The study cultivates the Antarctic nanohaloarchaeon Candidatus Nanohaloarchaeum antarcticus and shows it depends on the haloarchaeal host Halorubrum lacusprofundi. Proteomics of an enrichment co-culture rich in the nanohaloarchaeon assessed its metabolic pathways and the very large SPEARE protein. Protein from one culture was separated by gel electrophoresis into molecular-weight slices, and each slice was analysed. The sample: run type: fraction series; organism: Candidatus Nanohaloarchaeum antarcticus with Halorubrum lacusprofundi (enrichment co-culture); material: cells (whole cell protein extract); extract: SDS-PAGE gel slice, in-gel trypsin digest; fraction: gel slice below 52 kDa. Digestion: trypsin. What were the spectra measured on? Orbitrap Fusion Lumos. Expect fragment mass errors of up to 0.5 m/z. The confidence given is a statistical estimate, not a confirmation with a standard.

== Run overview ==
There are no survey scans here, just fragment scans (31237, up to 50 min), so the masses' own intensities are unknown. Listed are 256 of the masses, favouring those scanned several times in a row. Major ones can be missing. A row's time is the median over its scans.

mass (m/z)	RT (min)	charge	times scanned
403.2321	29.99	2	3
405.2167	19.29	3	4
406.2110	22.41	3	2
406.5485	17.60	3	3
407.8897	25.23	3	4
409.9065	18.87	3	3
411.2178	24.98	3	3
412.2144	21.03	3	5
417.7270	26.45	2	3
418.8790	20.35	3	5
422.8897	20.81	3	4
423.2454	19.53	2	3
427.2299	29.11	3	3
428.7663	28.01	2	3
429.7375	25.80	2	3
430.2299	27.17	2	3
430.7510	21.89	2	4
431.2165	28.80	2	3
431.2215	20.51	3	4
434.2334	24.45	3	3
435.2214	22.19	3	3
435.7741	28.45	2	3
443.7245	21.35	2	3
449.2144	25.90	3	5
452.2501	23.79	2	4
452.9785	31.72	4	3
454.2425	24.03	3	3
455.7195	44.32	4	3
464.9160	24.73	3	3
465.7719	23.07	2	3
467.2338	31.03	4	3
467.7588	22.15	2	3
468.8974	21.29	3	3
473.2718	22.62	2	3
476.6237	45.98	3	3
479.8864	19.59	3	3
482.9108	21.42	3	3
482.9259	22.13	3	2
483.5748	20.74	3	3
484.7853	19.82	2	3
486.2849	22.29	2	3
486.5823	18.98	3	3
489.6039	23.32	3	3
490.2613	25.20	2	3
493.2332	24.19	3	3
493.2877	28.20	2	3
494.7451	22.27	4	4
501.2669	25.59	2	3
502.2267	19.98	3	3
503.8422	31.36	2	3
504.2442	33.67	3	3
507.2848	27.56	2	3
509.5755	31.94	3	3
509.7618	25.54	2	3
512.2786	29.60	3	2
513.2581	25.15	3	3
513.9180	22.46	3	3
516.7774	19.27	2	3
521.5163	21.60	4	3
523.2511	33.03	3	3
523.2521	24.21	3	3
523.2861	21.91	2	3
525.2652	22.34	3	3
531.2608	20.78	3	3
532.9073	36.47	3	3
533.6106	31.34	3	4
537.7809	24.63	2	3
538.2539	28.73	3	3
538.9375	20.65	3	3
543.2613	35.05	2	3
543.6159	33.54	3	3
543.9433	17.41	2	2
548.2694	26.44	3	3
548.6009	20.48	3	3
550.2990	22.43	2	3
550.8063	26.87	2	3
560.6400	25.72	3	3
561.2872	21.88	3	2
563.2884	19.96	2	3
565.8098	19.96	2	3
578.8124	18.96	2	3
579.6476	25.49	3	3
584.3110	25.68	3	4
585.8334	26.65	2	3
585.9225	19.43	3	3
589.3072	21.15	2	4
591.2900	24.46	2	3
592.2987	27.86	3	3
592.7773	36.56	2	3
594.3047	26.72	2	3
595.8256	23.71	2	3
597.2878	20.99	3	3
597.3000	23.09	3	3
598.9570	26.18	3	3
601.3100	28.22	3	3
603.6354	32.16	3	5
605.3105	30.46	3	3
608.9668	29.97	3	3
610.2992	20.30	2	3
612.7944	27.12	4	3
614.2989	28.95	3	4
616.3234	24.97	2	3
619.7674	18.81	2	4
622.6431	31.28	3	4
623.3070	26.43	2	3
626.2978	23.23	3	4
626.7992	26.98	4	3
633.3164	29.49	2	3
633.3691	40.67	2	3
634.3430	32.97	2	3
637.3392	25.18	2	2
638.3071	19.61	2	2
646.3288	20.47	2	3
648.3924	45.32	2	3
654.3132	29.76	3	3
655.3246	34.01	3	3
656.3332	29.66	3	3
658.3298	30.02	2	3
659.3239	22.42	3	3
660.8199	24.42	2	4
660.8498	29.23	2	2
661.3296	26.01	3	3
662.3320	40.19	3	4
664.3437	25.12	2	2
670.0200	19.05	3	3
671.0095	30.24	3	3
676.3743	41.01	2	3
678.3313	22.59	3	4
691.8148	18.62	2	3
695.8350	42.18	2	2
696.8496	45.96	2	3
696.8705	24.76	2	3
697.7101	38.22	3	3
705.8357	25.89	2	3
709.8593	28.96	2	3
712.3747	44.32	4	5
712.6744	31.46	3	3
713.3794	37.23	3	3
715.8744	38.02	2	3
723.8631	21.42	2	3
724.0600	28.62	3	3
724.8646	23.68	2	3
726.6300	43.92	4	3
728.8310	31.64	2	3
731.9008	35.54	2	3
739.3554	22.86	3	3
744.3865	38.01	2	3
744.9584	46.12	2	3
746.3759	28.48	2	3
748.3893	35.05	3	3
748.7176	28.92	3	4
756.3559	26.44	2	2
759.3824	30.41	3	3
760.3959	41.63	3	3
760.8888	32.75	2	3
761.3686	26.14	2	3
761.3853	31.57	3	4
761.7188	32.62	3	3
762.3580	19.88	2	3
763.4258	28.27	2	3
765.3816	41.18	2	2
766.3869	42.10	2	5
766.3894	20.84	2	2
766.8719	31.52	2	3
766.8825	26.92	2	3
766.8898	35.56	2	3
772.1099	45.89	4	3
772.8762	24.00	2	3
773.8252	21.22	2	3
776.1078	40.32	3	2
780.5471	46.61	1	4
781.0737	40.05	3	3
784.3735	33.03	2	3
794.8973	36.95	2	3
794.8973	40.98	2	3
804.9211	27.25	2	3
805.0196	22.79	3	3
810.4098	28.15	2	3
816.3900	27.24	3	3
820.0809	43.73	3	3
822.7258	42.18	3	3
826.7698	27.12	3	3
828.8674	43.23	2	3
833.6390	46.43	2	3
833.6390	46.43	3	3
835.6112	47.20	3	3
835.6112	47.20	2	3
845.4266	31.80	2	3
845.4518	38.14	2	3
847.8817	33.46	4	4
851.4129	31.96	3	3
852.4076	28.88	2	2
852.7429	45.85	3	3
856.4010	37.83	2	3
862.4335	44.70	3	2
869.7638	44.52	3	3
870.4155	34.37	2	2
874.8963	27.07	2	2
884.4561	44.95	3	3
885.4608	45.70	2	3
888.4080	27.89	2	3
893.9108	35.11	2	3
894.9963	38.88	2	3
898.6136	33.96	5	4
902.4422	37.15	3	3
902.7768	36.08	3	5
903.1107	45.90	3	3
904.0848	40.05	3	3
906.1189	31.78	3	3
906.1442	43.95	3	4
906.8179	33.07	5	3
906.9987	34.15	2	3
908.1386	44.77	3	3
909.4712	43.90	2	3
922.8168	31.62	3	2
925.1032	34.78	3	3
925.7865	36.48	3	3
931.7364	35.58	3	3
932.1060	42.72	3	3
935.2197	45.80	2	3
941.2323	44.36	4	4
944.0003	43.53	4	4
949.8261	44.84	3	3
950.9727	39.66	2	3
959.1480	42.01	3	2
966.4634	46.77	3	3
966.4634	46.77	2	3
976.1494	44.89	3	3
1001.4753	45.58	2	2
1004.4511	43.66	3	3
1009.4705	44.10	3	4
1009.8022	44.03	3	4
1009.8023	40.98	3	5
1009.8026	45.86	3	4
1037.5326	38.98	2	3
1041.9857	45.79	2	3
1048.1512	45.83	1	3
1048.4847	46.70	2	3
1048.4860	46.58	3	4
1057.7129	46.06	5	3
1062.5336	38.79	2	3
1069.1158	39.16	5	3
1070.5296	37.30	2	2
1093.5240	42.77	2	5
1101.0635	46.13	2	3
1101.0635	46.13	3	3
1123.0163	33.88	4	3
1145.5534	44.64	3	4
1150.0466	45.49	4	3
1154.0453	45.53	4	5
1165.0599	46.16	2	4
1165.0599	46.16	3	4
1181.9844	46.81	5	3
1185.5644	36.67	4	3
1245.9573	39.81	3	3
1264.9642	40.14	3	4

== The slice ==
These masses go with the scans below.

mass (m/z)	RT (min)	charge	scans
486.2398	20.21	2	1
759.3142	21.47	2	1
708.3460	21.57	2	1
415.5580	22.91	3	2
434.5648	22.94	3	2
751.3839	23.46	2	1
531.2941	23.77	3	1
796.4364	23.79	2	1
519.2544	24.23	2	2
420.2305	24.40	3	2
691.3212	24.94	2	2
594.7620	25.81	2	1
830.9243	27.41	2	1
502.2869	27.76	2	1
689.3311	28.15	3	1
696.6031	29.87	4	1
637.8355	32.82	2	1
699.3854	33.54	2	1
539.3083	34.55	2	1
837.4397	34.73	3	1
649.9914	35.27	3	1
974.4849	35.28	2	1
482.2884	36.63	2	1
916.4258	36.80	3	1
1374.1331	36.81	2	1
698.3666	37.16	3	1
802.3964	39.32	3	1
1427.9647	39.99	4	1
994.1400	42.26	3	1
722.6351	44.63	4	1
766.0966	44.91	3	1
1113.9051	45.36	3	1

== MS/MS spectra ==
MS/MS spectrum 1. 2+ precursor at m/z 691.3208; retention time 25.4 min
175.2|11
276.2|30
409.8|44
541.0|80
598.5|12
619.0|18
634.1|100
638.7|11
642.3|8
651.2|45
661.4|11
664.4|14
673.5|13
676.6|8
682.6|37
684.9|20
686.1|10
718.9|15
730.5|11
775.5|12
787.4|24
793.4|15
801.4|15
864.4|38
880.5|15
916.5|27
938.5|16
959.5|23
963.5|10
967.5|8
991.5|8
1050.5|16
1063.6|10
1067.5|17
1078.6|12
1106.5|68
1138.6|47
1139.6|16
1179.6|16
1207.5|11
Plausible peptides:
1) DADFDAVRSETR - 90%
Marked peaks:
y1: 175.2
y2: 276.2
y7 2+: 409.8
y9 2+: 541.0
y10 2+: 598.5
y11 2+: 634.1
parent-H2O 2+: 682.6
y6-NH3: 730.5
y7-NH3: 801.4
y8-NH3: 916.5
b9-H2O: 959.5
y9-NH3: 1063.6
b10: 1106.5
b11: 1207.5

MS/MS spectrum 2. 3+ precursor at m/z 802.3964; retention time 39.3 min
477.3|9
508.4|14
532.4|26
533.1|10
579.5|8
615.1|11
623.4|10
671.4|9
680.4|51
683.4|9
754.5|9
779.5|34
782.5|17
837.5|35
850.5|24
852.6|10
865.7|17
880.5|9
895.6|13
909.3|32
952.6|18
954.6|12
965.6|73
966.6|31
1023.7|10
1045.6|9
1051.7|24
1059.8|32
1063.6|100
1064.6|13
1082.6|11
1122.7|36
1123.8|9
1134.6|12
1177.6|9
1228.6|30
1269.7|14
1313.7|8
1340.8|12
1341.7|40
Plausible peptides:
1) SAEWDSPVREALVDAVGDVAYR - 99%
Marked peaks:
y4: 508.4
y10 2+: 533.1
b10 2+: 579.5
b11 2+: 615.1
y5: 623.4
b12 2+: 671.4
y6: 680.4
y7: 779.5
y8: 850.5
y16 2+: 865.7
y17 2+: 909.3
y9: 965.6
y19 2+: 1059.8
y11: 1177.6
b11: 1228.6
a12: 1313.7
b12: 1341.7

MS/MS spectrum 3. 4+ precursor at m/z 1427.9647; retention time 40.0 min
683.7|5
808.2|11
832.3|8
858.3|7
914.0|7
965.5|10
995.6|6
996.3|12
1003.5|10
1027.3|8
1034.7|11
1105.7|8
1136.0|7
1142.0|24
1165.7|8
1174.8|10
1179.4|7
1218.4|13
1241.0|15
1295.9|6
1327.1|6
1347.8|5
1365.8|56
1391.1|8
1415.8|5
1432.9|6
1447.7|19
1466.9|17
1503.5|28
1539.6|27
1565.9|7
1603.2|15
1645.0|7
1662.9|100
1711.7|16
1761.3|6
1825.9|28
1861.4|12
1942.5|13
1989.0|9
Plausible peptides: unidentified

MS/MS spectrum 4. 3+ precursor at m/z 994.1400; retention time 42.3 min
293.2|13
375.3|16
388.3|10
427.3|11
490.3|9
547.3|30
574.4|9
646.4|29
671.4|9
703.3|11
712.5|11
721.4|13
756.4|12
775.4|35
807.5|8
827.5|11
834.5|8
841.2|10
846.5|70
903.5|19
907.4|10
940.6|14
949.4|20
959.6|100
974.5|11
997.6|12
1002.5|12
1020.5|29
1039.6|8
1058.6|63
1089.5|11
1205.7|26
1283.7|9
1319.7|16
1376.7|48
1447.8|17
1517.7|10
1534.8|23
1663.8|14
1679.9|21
Plausible peptides:
1) EYIADELDAPTVESAGNFVLAEVGDAER - 99%
Marked peaks:
b2: 293.2
y3: 375.3
b3-H2O or y7 2+: 388.3
y4: 490.3
y5: 547.3
b5-H2O: 574.4
y6: 646.4
b6-H2O: 703.3
b6: 721.4
y7: 775.4
b7: 834.5
y8: 846.5
b8: 949.4
y9: 959.6
b9-H2O or b19-H2O 2+: 1002.5
b9: 1020.5
y10: 1058.6
a10: 1089.5
y11: 1205.7
y12: 1319.7
y13: 1376.7
y14: 1447.8
y15: 1534.8
y16: 1663.8

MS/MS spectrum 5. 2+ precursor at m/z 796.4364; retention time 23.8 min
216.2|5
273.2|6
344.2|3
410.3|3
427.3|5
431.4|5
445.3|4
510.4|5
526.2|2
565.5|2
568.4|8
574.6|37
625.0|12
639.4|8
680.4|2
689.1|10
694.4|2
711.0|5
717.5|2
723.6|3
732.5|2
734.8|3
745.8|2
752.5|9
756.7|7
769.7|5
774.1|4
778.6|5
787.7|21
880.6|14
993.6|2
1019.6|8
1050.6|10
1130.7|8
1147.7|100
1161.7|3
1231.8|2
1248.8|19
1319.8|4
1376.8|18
Plausible peptides:
1) SQGATPGIQLAHAGRK - 99%
Marked peaks:
b2: 216.2
b3: 273.2
b4: 344.2
b5-H2O: 427.3
y4: 431.4
b5: 445.3
y5: 568.4
y11 2+: 574.6
y12 2+: 625.0
y6: 639.4
y14 2+: 689.1
b8-H2O: 694.4
b15 2+: 723.6
y7: 752.5
parent-H2O 2+: 787.7
y8: 880.6
y9: 993.6
y10: 1050.6
y11-NH3: 1130.7
y11: 1147.7
b12: 1161.7
y12-NH3: 1231.8
y12: 1248.8
y13: 1319.8
y14: 1376.8

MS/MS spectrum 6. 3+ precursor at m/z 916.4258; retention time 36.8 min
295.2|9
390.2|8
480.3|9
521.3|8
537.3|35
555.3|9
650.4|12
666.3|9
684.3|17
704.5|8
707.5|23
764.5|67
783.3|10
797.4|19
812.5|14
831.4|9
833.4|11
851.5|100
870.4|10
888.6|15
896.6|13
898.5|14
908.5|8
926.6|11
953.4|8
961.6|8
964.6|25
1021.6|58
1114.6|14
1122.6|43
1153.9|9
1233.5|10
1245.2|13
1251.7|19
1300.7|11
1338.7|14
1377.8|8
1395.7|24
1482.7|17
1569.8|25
Plausible peptides:
1) YMMEEIVGPQSSGSETGLSGGIGSFAR - 99%
Marked peaks:
b2: 295.2
y4: 480.3
y5: 537.3
b4: 555.3
y6: 650.4
b5-H2O: 666.3
b5: 684.3
y7: 707.5
y8: 764.5
b6: 797.4
y9-H2O: 833.4
y9: 851.5
b7: 896.6
y20 2+: 926.6
b8: 953.4
y10: 964.6
y11: 1021.6
y12: 1122.6
y13: 1251.7
y14: 1338.7
y15: 1395.7
y16: 1482.7
y17: 1569.8

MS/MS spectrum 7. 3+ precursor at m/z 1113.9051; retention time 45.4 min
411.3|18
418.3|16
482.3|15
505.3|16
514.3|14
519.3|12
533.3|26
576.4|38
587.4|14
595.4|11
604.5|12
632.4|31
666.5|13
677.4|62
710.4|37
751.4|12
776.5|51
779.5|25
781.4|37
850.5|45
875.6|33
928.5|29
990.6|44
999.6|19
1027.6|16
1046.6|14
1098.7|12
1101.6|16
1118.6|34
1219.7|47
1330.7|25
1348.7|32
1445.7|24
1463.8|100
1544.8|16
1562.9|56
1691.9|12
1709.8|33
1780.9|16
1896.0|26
Plausible peptides:
1) AYQGLVFAPVVDALDAFVDETQDVVTGTATVK - 99%
Marked peaks:
y4: 418.3
a5: 505.3
y5: 519.3
b5: 533.3
y6: 576.4
a6: 604.5
b6: 632.4
b13 2+: 666.5
y7: 677.4
a7: 751.4
y8: 776.5
b7: 779.5
b8: 850.5
y9: 875.6
y10: 990.6
b10: 1046.6
y11-NH3: 1101.6
y11: 1118.6
y12: 1219.7
y13-H2O: 1330.7
y13: 1348.7
y14-H2O: 1445.7
y14: 1463.8
y15: 1562.9
y16: 1709.8
y17: 1780.9
y18: 1896.0

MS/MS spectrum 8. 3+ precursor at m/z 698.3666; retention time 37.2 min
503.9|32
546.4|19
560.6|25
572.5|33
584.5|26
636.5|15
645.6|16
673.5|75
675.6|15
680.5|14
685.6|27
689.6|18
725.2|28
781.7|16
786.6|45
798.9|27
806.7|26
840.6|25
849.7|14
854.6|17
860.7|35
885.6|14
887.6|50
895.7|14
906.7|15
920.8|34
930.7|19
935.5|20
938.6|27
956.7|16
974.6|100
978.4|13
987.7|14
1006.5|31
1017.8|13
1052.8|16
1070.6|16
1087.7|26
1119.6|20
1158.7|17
Plausible peptides:
1) RGKDMSMEALSTLTGNLLR - 99%
Marked peaks:
b9 2+: 503.9
b10 2+: 560.6
y5: 572.5
y6: 673.5
y7: 786.6
y8: 887.6
b8: 935.5
y9: 974.6
b9: 1006.5
y10: 1087.7
b10: 1119.6
y11: 1158.7

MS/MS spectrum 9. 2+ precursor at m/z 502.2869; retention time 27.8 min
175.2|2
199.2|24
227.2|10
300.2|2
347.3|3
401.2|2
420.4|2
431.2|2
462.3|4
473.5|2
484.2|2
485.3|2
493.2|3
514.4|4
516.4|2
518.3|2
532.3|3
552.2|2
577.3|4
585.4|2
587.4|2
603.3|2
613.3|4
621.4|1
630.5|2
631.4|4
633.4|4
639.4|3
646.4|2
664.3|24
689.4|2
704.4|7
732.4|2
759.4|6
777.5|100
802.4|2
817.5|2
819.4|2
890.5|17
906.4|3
Plausible peptides:
1) IILSDDTVK - 99%
Marked peaks:
a2: 199.2
b2: 227.2
y3: 347.3
y4: 462.3
a5: 514.4
y5: 577.3
b6-H2O: 639.4
y6: 664.3
y7-H2O: 759.4
y7: 777.5
y8: 890.5

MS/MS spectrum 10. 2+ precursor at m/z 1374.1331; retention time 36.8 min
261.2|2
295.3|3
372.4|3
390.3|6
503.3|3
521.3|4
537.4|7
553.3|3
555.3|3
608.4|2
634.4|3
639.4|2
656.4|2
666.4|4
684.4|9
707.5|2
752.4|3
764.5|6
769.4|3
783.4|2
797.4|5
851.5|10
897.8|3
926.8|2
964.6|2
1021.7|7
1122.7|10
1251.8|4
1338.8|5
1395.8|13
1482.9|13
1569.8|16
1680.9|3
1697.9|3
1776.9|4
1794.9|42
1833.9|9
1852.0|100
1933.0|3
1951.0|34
Same neutral mass as scan 6, at another charge and at about the same time. The peaks in common include scan 6's y11, y12, y13, y14, y15, y16, y17 and y20 2+.
Plausible peptides:
1) YMMEEIVGPQSSGSETGLSGGIGSFAR - 99%
Marked peaks:
b2: 295.3
b4: 555.3
a5: 656.4
b5-H2O: 666.4
b5: 684.4
y7: 707.5
y8: 764.5
a6: 769.4
b6: 797.4
y9: 851.5
y20 2+: 926.8
y10: 964.6
y11: 1021.7
y12: 1122.7
y13: 1251.8
y14: 1338.8
y15: 1395.8
y16: 1482.9
y17: 1569.8
y18-NH3: 1680.9
y18: 1697.9
y19-H2O: 1776.9
y19: 1794.9
y20-H2O: 1833.9
y20: 1852.0
y21-H2O: 1933.0
y21: 1951.0

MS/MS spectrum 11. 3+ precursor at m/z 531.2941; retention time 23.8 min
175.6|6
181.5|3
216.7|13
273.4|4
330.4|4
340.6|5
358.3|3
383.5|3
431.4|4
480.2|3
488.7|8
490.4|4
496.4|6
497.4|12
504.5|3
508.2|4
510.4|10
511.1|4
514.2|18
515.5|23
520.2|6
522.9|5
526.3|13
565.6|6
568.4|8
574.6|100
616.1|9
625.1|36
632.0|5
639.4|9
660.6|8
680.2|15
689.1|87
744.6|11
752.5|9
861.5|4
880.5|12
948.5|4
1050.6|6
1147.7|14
Same neutral mass as scan 5, in a different charge state and at about the same time. Shared peaks include that scan's y6, y7, y8, y10, y11, y11 2+, y12 2+ and y14 2+.
Plausible peptides:
1) SQGATPGIQLAHAGRK - 99%
Marked peaks:
y4: 431.4
y9 2+: 497.4
a6: 514.2
y10 2+: 526.3
y5: 568.4
y11 2+: 574.6
y12-H2O 2+: 616.1
y12 2+: 625.1
y6: 639.4
y13 2+: 660.6
y14-H2O 2+: 680.2
y14 2+: 689.1
y7: 752.5
y8: 880.5
y10: 1050.6
y11: 1147.7

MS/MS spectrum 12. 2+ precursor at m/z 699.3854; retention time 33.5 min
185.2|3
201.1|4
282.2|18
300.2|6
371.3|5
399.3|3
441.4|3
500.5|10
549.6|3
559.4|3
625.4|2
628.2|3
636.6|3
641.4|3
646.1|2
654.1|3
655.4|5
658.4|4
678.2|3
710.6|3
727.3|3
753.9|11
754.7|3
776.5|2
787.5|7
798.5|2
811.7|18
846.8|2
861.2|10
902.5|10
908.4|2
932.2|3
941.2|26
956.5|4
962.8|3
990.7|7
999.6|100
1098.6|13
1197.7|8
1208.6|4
Plausible peptides:
1) VTVVPDEVAEIAR - 99%
Marked peaks:
b2: 201.1
b3-H2O: 282.2
b3: 300.2
a4: 371.3
b4: 399.3
y9 2+: 500.5
y5: 559.4
y6-NH3: 641.4
y6: 658.4
y7: 787.5
y8: 902.5
y9: 999.6
y10: 1098.6
y11: 1197.7

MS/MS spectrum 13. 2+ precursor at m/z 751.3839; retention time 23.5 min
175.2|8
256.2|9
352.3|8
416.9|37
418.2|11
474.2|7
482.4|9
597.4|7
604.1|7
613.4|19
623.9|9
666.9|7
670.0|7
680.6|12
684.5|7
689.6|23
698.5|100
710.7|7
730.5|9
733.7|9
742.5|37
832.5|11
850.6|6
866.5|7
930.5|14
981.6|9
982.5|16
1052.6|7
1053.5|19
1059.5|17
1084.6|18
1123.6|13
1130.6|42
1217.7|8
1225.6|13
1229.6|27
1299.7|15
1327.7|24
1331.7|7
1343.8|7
Plausible peptides:
1) AAIVAEDERESGVR - 90%
Marked peaks:
y1: 175.2
b3: 256.2
y7 2+: 416.9
y4: 418.2
y8 2+: 474.2
y11 2+: 623.9
y12 2+: 680.6
parent-H2O 2+: 742.5
y7: 832.5
y8-NH3: 930.5
y9-NH3: 1059.5
b10: 1084.6
y10-NH3: 1130.6
y11-NH3: 1229.6
a13: 1299.7
b13: 1327.7

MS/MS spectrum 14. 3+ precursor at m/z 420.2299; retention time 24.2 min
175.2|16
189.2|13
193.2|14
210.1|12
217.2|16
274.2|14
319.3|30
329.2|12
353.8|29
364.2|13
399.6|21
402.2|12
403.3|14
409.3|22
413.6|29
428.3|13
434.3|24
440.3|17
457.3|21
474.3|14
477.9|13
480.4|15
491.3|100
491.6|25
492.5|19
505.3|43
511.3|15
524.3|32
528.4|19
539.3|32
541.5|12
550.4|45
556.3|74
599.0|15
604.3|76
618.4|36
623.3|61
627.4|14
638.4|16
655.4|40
Plausible peptides:
1) GTVSPQKQSAQK - 25%
2) anything else - 75%
Marked peaks:
y4 2+: 217.2
y7 2+: 409.3
b9 2+: 457.3

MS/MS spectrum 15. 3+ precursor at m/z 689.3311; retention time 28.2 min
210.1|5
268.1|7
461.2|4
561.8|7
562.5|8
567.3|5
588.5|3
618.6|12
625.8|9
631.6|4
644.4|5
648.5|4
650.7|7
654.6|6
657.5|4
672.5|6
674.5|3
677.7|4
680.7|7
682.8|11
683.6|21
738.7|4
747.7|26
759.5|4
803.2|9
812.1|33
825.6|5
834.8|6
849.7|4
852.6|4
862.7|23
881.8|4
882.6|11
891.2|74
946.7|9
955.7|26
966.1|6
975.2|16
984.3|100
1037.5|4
Plausible peptides:
1) VGEGTEEEIFERQGSGSVR - 99%
Marked peaks:
y10 2+: 561.8
y11 2+: 618.6
y12 2+: 682.8
parent-H2O 3+: 683.6
y13 2+: 747.7
y14 2+: 812.1
y15 2+: 862.7
y16-H2O 2+: 881.8
y16 2+: 891.2
y17 2+: 955.7
y9: 975.2
y18 2+: 984.3

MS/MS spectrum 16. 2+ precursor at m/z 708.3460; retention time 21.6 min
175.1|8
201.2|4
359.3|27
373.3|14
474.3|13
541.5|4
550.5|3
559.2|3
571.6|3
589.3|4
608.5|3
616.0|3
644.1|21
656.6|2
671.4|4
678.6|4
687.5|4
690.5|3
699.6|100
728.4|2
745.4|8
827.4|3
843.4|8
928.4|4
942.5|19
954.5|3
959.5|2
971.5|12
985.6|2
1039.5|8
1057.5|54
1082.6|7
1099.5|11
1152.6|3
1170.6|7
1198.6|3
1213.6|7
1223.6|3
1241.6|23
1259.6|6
Plausible peptides:
1) EAVQQDRDDLAR - 99%
Marked peaks:
y1: 175.1
b2: 201.2
y3: 359.3
y6 2+: 373.3
y4: 474.3
y5: 589.3
y10 2+: 608.5
y11 2+: 644.1
b6: 671.4
parent-H2O 2+: 699.6
y6-NH3: 728.4
y6: 745.4
b7: 827.4
y7-NH3: 843.4
b8: 942.5
y8-NH3: 971.5
b9-H2O: 1039.5
b9: 1057.5
y9-NH3: 1099.5
b10-H2O: 1152.6
b10: 1170.6
y10-NH3: 1198.6
a11: 1213.6
b11-H2O: 1223.6
b11: 1241.6

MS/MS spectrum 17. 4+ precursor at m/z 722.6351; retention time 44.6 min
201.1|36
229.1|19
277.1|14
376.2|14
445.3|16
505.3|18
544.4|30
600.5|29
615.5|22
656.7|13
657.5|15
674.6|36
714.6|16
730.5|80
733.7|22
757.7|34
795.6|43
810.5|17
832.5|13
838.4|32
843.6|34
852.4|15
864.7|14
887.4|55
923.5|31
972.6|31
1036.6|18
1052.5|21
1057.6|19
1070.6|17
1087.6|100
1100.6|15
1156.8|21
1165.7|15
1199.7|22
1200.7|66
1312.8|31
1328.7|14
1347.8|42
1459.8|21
Plausible peptides:
1) DLFELAGEREPAVIFIDEIDAVAAKR - 99%
Marked peaks:
a2: 201.1
b2: 229.1
b3: 376.2
y4: 445.3
b4: 505.3
y5: 544.4
y6: 615.5
y12 2+: 674.6
b13 2+: 714.6
y7: 730.5
y20 3+: 733.7
y21 3+: 757.7
y23 3+: 838.4
y8: 843.6
y16 2+: 864.7
y24 3+: 887.4
y9: 972.6
y10-NH3 or b19-H2O 2+: 1070.6
y10: 1087.6
y11: 1200.7
b12: 1328.7
y12: 1347.8

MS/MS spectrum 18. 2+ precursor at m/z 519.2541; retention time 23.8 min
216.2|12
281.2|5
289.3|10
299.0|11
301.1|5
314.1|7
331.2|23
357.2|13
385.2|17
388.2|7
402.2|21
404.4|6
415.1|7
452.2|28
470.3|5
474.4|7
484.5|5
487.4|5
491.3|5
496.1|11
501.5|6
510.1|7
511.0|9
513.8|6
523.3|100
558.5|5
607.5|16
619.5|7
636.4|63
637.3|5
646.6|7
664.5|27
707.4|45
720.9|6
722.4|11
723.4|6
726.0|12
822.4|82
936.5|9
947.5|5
Plausible peptides:
1) TNDAIAYGGR - 99%
Marked peaks:
b2: 216.2
y3: 289.3
b3-NH3: 314.1
b3: 331.2
b4-NH3: 385.2
b4: 402.2
y4: 452.2
y5: 523.3
y6: 636.4
y6 iso1: 637.3
y7: 707.4
y8: 822.4
y9: 936.5

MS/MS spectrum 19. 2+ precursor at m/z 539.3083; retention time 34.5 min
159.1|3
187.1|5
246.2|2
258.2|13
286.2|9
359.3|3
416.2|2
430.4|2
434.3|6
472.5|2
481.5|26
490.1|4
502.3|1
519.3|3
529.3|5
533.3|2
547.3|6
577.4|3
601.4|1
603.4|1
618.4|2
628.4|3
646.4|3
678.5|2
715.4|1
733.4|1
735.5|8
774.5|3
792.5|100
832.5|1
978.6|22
Plausible peptides:
1) VWGGTFAIVK - 99%
Marked peaks:
W immonium: 159.1
y2: 246.2
a2: 258.2
b2: 286.2
y3: 359.3
y4: 430.4
y9 2+: 490.1
y5: 577.4
y6: 678.5
y7: 735.5
y8-H2O: 774.5
y8: 792.5
b8: 832.5
y9: 978.6

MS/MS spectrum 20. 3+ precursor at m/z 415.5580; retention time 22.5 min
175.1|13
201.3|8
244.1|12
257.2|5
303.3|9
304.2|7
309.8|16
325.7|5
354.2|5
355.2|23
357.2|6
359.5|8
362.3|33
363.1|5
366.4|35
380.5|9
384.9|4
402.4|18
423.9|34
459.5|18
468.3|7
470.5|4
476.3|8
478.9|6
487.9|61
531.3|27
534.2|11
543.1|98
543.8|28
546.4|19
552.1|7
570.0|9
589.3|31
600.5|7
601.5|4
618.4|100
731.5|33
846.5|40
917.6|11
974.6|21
Plausible peptides:
1) AAQGADLSEVKR - 99%
Marked peaks:
y1: 175.1
y2: 303.3
y5 2+: 309.8
y9 3+: 325.7
y6-H2O 2+: 357.2
y6 2+: 366.4
y3: 402.4
y7 2+: 423.9
y8 2+: 459.5
y9-H2O 2+: 478.9
y9 2+: 487.9
y4: 531.3
y10 2+: 552.1
y5-H2O: 600.5
y5: 618.4
y6: 731.5
y7: 846.5
y8: 917.6
y9: 974.6

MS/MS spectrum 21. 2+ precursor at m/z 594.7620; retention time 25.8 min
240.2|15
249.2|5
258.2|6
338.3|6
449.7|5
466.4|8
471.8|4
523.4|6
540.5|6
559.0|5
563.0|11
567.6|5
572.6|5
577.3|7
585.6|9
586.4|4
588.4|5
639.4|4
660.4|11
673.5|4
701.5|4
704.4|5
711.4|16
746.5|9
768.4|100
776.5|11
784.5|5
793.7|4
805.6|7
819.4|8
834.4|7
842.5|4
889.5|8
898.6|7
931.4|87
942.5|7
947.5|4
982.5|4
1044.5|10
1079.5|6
Plausible peptides:
1) GSLYGDEEYR - 99%
Marked peaks:
b3-H2O: 240.2
b3: 258.2
y2: 338.3
y7 2+: 466.4
parent-H2O 2+: 585.6
b7-H2O: 704.4
y5: 711.4
y6: 768.4
y7: 931.4
y8: 1044.5

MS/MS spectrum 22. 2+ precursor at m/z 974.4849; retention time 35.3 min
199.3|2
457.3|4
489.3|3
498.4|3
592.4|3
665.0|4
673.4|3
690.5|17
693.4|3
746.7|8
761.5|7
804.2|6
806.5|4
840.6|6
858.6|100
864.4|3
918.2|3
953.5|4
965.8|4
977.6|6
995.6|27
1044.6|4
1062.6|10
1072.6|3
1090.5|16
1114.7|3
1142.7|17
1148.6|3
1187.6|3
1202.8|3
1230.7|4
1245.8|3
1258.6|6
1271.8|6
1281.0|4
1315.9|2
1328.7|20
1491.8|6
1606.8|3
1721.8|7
Plausible peptides:
1) LLDDYGEFHPAPAFLSR - 99%
Marked peaks:
a2: 199.3
b4: 457.3
y9-H2O 2+: 489.3
y9 2+: 498.4
a5: 592.4
y12 2+: 665.0
y6-NH3: 673.4
y6: 690.5
y13 2+: 746.7
y7: 761.5
y14 2+: 804.2
b7: 806.5
y8-H2O: 840.6
y8: 858.6
y16 2+: 918.2
b8: 953.5
parent-H2O 2+: 965.8
y9-H2O: 977.6
y9: 995.6
a9: 1062.6
b9-H2O: 1072.6
b9: 1090.5
y10: 1142.7
b10: 1187.6
a11: 1230.7
b11: 1258.6
y11: 1271.8
y12: 1328.7
y13: 1491.8
y14: 1606.8
y15: 1721.8

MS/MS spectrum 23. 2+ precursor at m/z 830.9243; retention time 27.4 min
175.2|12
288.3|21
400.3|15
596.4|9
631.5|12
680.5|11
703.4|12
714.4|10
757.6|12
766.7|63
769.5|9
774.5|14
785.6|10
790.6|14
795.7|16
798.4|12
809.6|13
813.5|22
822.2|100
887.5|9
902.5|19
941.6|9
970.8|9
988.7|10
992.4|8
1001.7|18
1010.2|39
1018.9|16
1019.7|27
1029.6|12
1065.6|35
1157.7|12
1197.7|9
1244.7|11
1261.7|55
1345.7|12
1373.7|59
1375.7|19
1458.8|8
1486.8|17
Plausible peptides:
1) ERNPVYQAAQSEIR - 99%
Marked peaks:
y1: 175.2
y2: 288.3
b3: 400.3
b5: 596.4
y11 2+: 631.5
y6: 703.4
y13-H2O 2+: 757.6
y13 2+: 766.7
y7: 774.5
parent-H2O 2+: 822.2
b7: 887.5
y8: 902.5
b9: 1029.6
y9: 1065.6
b10: 1157.7
b11: 1244.7
y11: 1261.7
b12: 1373.7
y12: 1375.7
a13: 1458.8
b13: 1486.8

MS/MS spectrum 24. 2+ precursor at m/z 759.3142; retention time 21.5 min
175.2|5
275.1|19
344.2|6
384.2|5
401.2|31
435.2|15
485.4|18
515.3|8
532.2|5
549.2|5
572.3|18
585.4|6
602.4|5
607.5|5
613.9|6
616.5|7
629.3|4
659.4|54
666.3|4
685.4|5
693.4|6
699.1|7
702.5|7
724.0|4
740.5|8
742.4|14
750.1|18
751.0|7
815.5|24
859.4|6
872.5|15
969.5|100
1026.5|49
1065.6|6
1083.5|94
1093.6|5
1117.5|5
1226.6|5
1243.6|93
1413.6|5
Plausible peptides:
1) NC(+57.02)C(+57.02)GGPGGVSGNPER - 99%
Marked peaks:
y1: 175.2
b2: 275.1
y3-NH3: 384.2
y3: 401.2
b3: 435.2
y10 2+: 485.4
y4: 515.3
b5-NH3: 532.2
b5: 549.2
y5: 572.3
b6-NH3: 629.3
y6: 659.4
y14-H2O 2+: 693.4
y14 2+: 702.5
y7-H2O: 740.5
b8-H2O: 742.4
parent-H2O 2+: 750.1
y8: 815.5
b9: 859.4
y9: 872.5
y10: 969.5
y11: 1026.5
y12-H2O: 1065.6
y12: 1083.5
b12: 1117.5
y13-NH3: 1226.6
y13: 1243.6

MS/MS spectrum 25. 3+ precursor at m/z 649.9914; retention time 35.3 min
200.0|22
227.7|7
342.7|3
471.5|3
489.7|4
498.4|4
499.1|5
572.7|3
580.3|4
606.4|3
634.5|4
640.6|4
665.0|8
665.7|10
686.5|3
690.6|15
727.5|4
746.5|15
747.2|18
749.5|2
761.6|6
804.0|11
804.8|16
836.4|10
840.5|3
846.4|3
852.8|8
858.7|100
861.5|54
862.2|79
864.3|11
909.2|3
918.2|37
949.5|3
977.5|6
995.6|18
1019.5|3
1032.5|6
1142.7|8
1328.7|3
Same neutral mass as scan 22, at another charge and at about the same time. The peaks in common include that scan's y8, y9, y10, y12, y12 2+, y13 2+, y14 2+ and y16 2+.
Plausible peptides:
1) LLDDYGEFHPAPAFLSR - 99%
Marked peaks:
y12 2+: 665.0
y6: 690.6
y13 2+: 746.5
y7: 761.6
y14 2+: 804.0
y8-H2O: 840.5
y8: 858.7
y15 2+: 861.5
y16-H2O 2+: 909.2
y16 2+: 918.2
y9: 995.6
y10: 1142.7
y12: 1328.7

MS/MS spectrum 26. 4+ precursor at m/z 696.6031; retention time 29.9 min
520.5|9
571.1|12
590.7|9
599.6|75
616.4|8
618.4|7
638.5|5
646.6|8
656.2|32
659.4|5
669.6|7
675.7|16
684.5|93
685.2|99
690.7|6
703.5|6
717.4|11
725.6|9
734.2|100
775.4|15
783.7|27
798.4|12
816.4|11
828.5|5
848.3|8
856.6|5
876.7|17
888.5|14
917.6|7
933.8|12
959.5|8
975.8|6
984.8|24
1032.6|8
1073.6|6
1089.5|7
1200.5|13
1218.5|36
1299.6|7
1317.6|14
Plausible peptides:
1) AGESAAETVTDGEVVGLGTGSTAAHAIRR - 90%
Marked peaks:
y10 2+: 520.5
y11 2+: 571.1
y12 2+: 599.6
b7: 616.4
y13 2+: 656.2
b14 2+: 659.4
y14-H2O 2+: 675.7
y14 2+: 684.5
b8: 717.4
y15 2+: 734.2
y16 2+: 783.7
b9-H2O: 798.4
b9: 816.4
y17 2+: 848.3
y18 2+: 876.7
b10: 917.6
y19 2+: 933.8
y20-H2O 2+: 975.8
y20 2+: 984.8
b11: 1032.6
b12: 1089.5
b13-H2O: 1200.5
b13: 1218.5
b14-H2O: 1299.6
b14: 1317.6

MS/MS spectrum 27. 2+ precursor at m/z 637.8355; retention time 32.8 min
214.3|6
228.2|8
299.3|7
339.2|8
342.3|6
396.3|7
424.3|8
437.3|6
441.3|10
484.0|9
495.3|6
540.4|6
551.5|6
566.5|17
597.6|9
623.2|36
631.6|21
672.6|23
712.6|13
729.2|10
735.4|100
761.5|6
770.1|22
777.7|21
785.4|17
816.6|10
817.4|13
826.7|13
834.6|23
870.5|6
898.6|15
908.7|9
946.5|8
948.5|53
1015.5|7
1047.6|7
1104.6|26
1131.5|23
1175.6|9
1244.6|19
Plausible peptides:
1) VAGVNVPWYNR - 99%
Marked peaks:
b3: 228.2
a4: 299.3
b5-NH3: 424.3
b5: 441.3
b6: 540.4
y5: 735.4
y6-NH3: 817.4
y6: 834.6
y7: 948.5
y8: 1047.6
y9: 1104.6
y10: 1175.6

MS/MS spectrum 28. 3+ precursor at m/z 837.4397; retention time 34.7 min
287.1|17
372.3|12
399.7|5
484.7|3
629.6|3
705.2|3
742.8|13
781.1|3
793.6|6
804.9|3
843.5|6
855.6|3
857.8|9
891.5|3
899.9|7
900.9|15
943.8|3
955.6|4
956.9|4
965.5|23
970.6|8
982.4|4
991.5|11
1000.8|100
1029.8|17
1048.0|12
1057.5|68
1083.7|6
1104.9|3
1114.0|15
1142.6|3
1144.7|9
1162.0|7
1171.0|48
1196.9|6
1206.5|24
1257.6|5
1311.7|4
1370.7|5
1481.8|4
Plausible peptides: unassigned

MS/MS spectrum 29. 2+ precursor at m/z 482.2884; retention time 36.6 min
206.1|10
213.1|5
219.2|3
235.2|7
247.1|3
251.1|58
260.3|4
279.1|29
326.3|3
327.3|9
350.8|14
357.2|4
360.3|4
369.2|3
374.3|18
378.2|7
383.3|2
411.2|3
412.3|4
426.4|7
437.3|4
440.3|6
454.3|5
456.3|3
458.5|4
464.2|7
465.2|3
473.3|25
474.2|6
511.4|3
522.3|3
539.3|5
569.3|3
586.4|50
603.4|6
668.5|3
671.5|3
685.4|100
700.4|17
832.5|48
Plausible peptides:
1) MFVLVNLK - 99%
Marked peaks:
a2: 251.1
y2: 260.3
b2: 279.1
y3-NH3: 357.2
b3-H2O: 360.3
y3: 374.3
b3: 378.2
y4-NH3: 456.3
y5-NH3: 569.3
y5: 586.4
y6-NH3: 668.5
y6: 685.4
y7: 832.5

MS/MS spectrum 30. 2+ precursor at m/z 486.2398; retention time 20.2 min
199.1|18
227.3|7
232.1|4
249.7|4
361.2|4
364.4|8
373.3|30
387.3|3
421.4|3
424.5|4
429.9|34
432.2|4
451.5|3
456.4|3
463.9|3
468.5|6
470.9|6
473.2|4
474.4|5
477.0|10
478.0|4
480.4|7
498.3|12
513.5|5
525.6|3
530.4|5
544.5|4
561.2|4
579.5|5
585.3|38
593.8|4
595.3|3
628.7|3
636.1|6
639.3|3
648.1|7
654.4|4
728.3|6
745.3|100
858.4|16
Plausible peptides:
1) LLC(+57.02)SHEGR - 99%
Marked peaks:
a2: 199.1
b2: 227.3
y2: 232.1
y4 2+: 249.7
y3: 361.2
y6-H2O 2+: 364.4
y6 2+: 373.3
b3: 387.3
y7 2+: 429.9
parent-H2O 2+: 477.0
y4: 498.3
y5: 585.3
y6-NH3: 728.3
y6: 745.3
y7: 858.4

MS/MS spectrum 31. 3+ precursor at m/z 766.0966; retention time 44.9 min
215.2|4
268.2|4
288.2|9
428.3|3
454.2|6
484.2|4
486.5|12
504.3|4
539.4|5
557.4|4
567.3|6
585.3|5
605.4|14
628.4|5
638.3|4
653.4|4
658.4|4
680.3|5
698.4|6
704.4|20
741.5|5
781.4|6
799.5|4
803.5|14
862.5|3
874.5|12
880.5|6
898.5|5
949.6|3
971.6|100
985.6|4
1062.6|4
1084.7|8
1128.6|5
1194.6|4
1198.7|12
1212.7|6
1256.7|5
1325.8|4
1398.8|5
Plausible peptides:
1) EIDGGLLTVSLNLPAVVTTDLR - 99%
Marked peaks:
a2: 215.2
y2: 288.2
b5-H2O: 454.2
y9 2+: 486.5
y4: 504.3
a6: 557.4
b6-H2O: 567.3
b6: 585.3
y5: 605.4
b7-H2O: 680.3
b7: 698.4
y6: 704.4
b8-H2O: 781.4
b8: 799.5
y7: 803.5
y8: 874.5
b9-H2O: 880.5
b9: 898.5
y9: 971.6
b10: 985.6
y10: 1084.7
y11: 1198.7
b12: 1212.7
b13: 1325.8
y13: 1398.8

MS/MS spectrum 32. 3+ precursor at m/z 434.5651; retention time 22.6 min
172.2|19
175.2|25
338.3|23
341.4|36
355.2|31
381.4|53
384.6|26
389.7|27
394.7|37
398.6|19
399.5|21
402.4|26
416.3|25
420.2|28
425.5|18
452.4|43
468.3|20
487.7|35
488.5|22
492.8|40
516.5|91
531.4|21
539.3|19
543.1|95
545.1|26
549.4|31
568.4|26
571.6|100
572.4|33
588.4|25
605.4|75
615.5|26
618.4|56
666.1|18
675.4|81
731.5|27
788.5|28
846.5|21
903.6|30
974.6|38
Compared with scan 20, the neutral mass is about 57.02 Da heavier. Recurring here: that scan's y1 and y3. Shifted by that mass, divided by the ion's charge: scan 20's y4 to 588.4, y5 to 675.4, y5 2+ to 338.3, y6 to 788.5, y6 2+ to 394.7.
Plausible peptides:
1) AAQGADLSE(+57.02)VKR - 60%
2) AAQGAD(+57.02)LSEVKR - 5%
3) AAQGADLSEVK(+57.02)R - 5%
4) anything else - 30%
These differ only in where the modification sits.
Marked peaks, assuming the first:
y1: 175.2
y5 2+: 338.3
y6 2+: 394.7
b5: 399.5
y3: 402.4
y7 2+: 452.4
y8 2+: 487.7
y9 2+: 516.5
y4: 588.4
y5: 675.4
y6: 788.5
y7: 903.6
y8: 974.6

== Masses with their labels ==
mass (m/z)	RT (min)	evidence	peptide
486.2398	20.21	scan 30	LLC(+57.02)SHEGR
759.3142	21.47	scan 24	NC(+57.02)C(+57.02)GGPGGVSGNPER
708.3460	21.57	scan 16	EAVQQDRDDLAR
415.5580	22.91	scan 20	AAQGADLSEVKR
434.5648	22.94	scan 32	AAQGADLSE(+57.02)VKR (uncertain)
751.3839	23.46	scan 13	AAIVAEDERESGVR
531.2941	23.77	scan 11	SQGATPGIQLAHAGRK
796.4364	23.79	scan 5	SQGATPGIQLAHAGRK
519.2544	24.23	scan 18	TNDAIAYGGR
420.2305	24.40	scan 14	GTVSPQKQSAQK (only a guess)
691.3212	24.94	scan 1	DADFDAVRSETR
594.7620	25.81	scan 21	GSLYGDEEYR
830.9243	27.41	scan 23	ERNPVYQAAQSEIR
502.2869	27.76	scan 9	IILSDDTVK
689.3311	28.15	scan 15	VGEGTEEEIFERQGSGSVR
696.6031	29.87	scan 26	AGESAAETVTDGEVVGLGTGSTAAHAIRR
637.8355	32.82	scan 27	VAGVNVPWYNR
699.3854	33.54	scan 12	VTVVPDEVAEIAR
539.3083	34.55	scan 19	VWGGTFAIVK
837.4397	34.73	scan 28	no label
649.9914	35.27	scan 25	LLDDYGEFHPAPAFLSR
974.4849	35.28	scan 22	LLDDYGEFHPAPAFLSR
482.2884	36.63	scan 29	MFVLVNLK
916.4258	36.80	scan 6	YMMEEIVGPQSSGSETGLSGGIGSFAR
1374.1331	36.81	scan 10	YMMEEIVGPQSSGSETGLSGGIGSFAR
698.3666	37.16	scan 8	RGKDMSMEALSTLTGNLLR
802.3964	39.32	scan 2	SAEWDSPVREALVDAVGDVAYR
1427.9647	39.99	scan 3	no label
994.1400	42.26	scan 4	EYIADELDAPTVESAGNFVLAEVGDAER
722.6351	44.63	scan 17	DLFELAGEREPAVIFIDEIDAVAAKR
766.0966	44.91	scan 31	EIDGGLLTVSLNLPAVVTTDLR
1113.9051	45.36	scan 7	AYQGLVFAPVVDALDAFVDETQDVVTGTATVK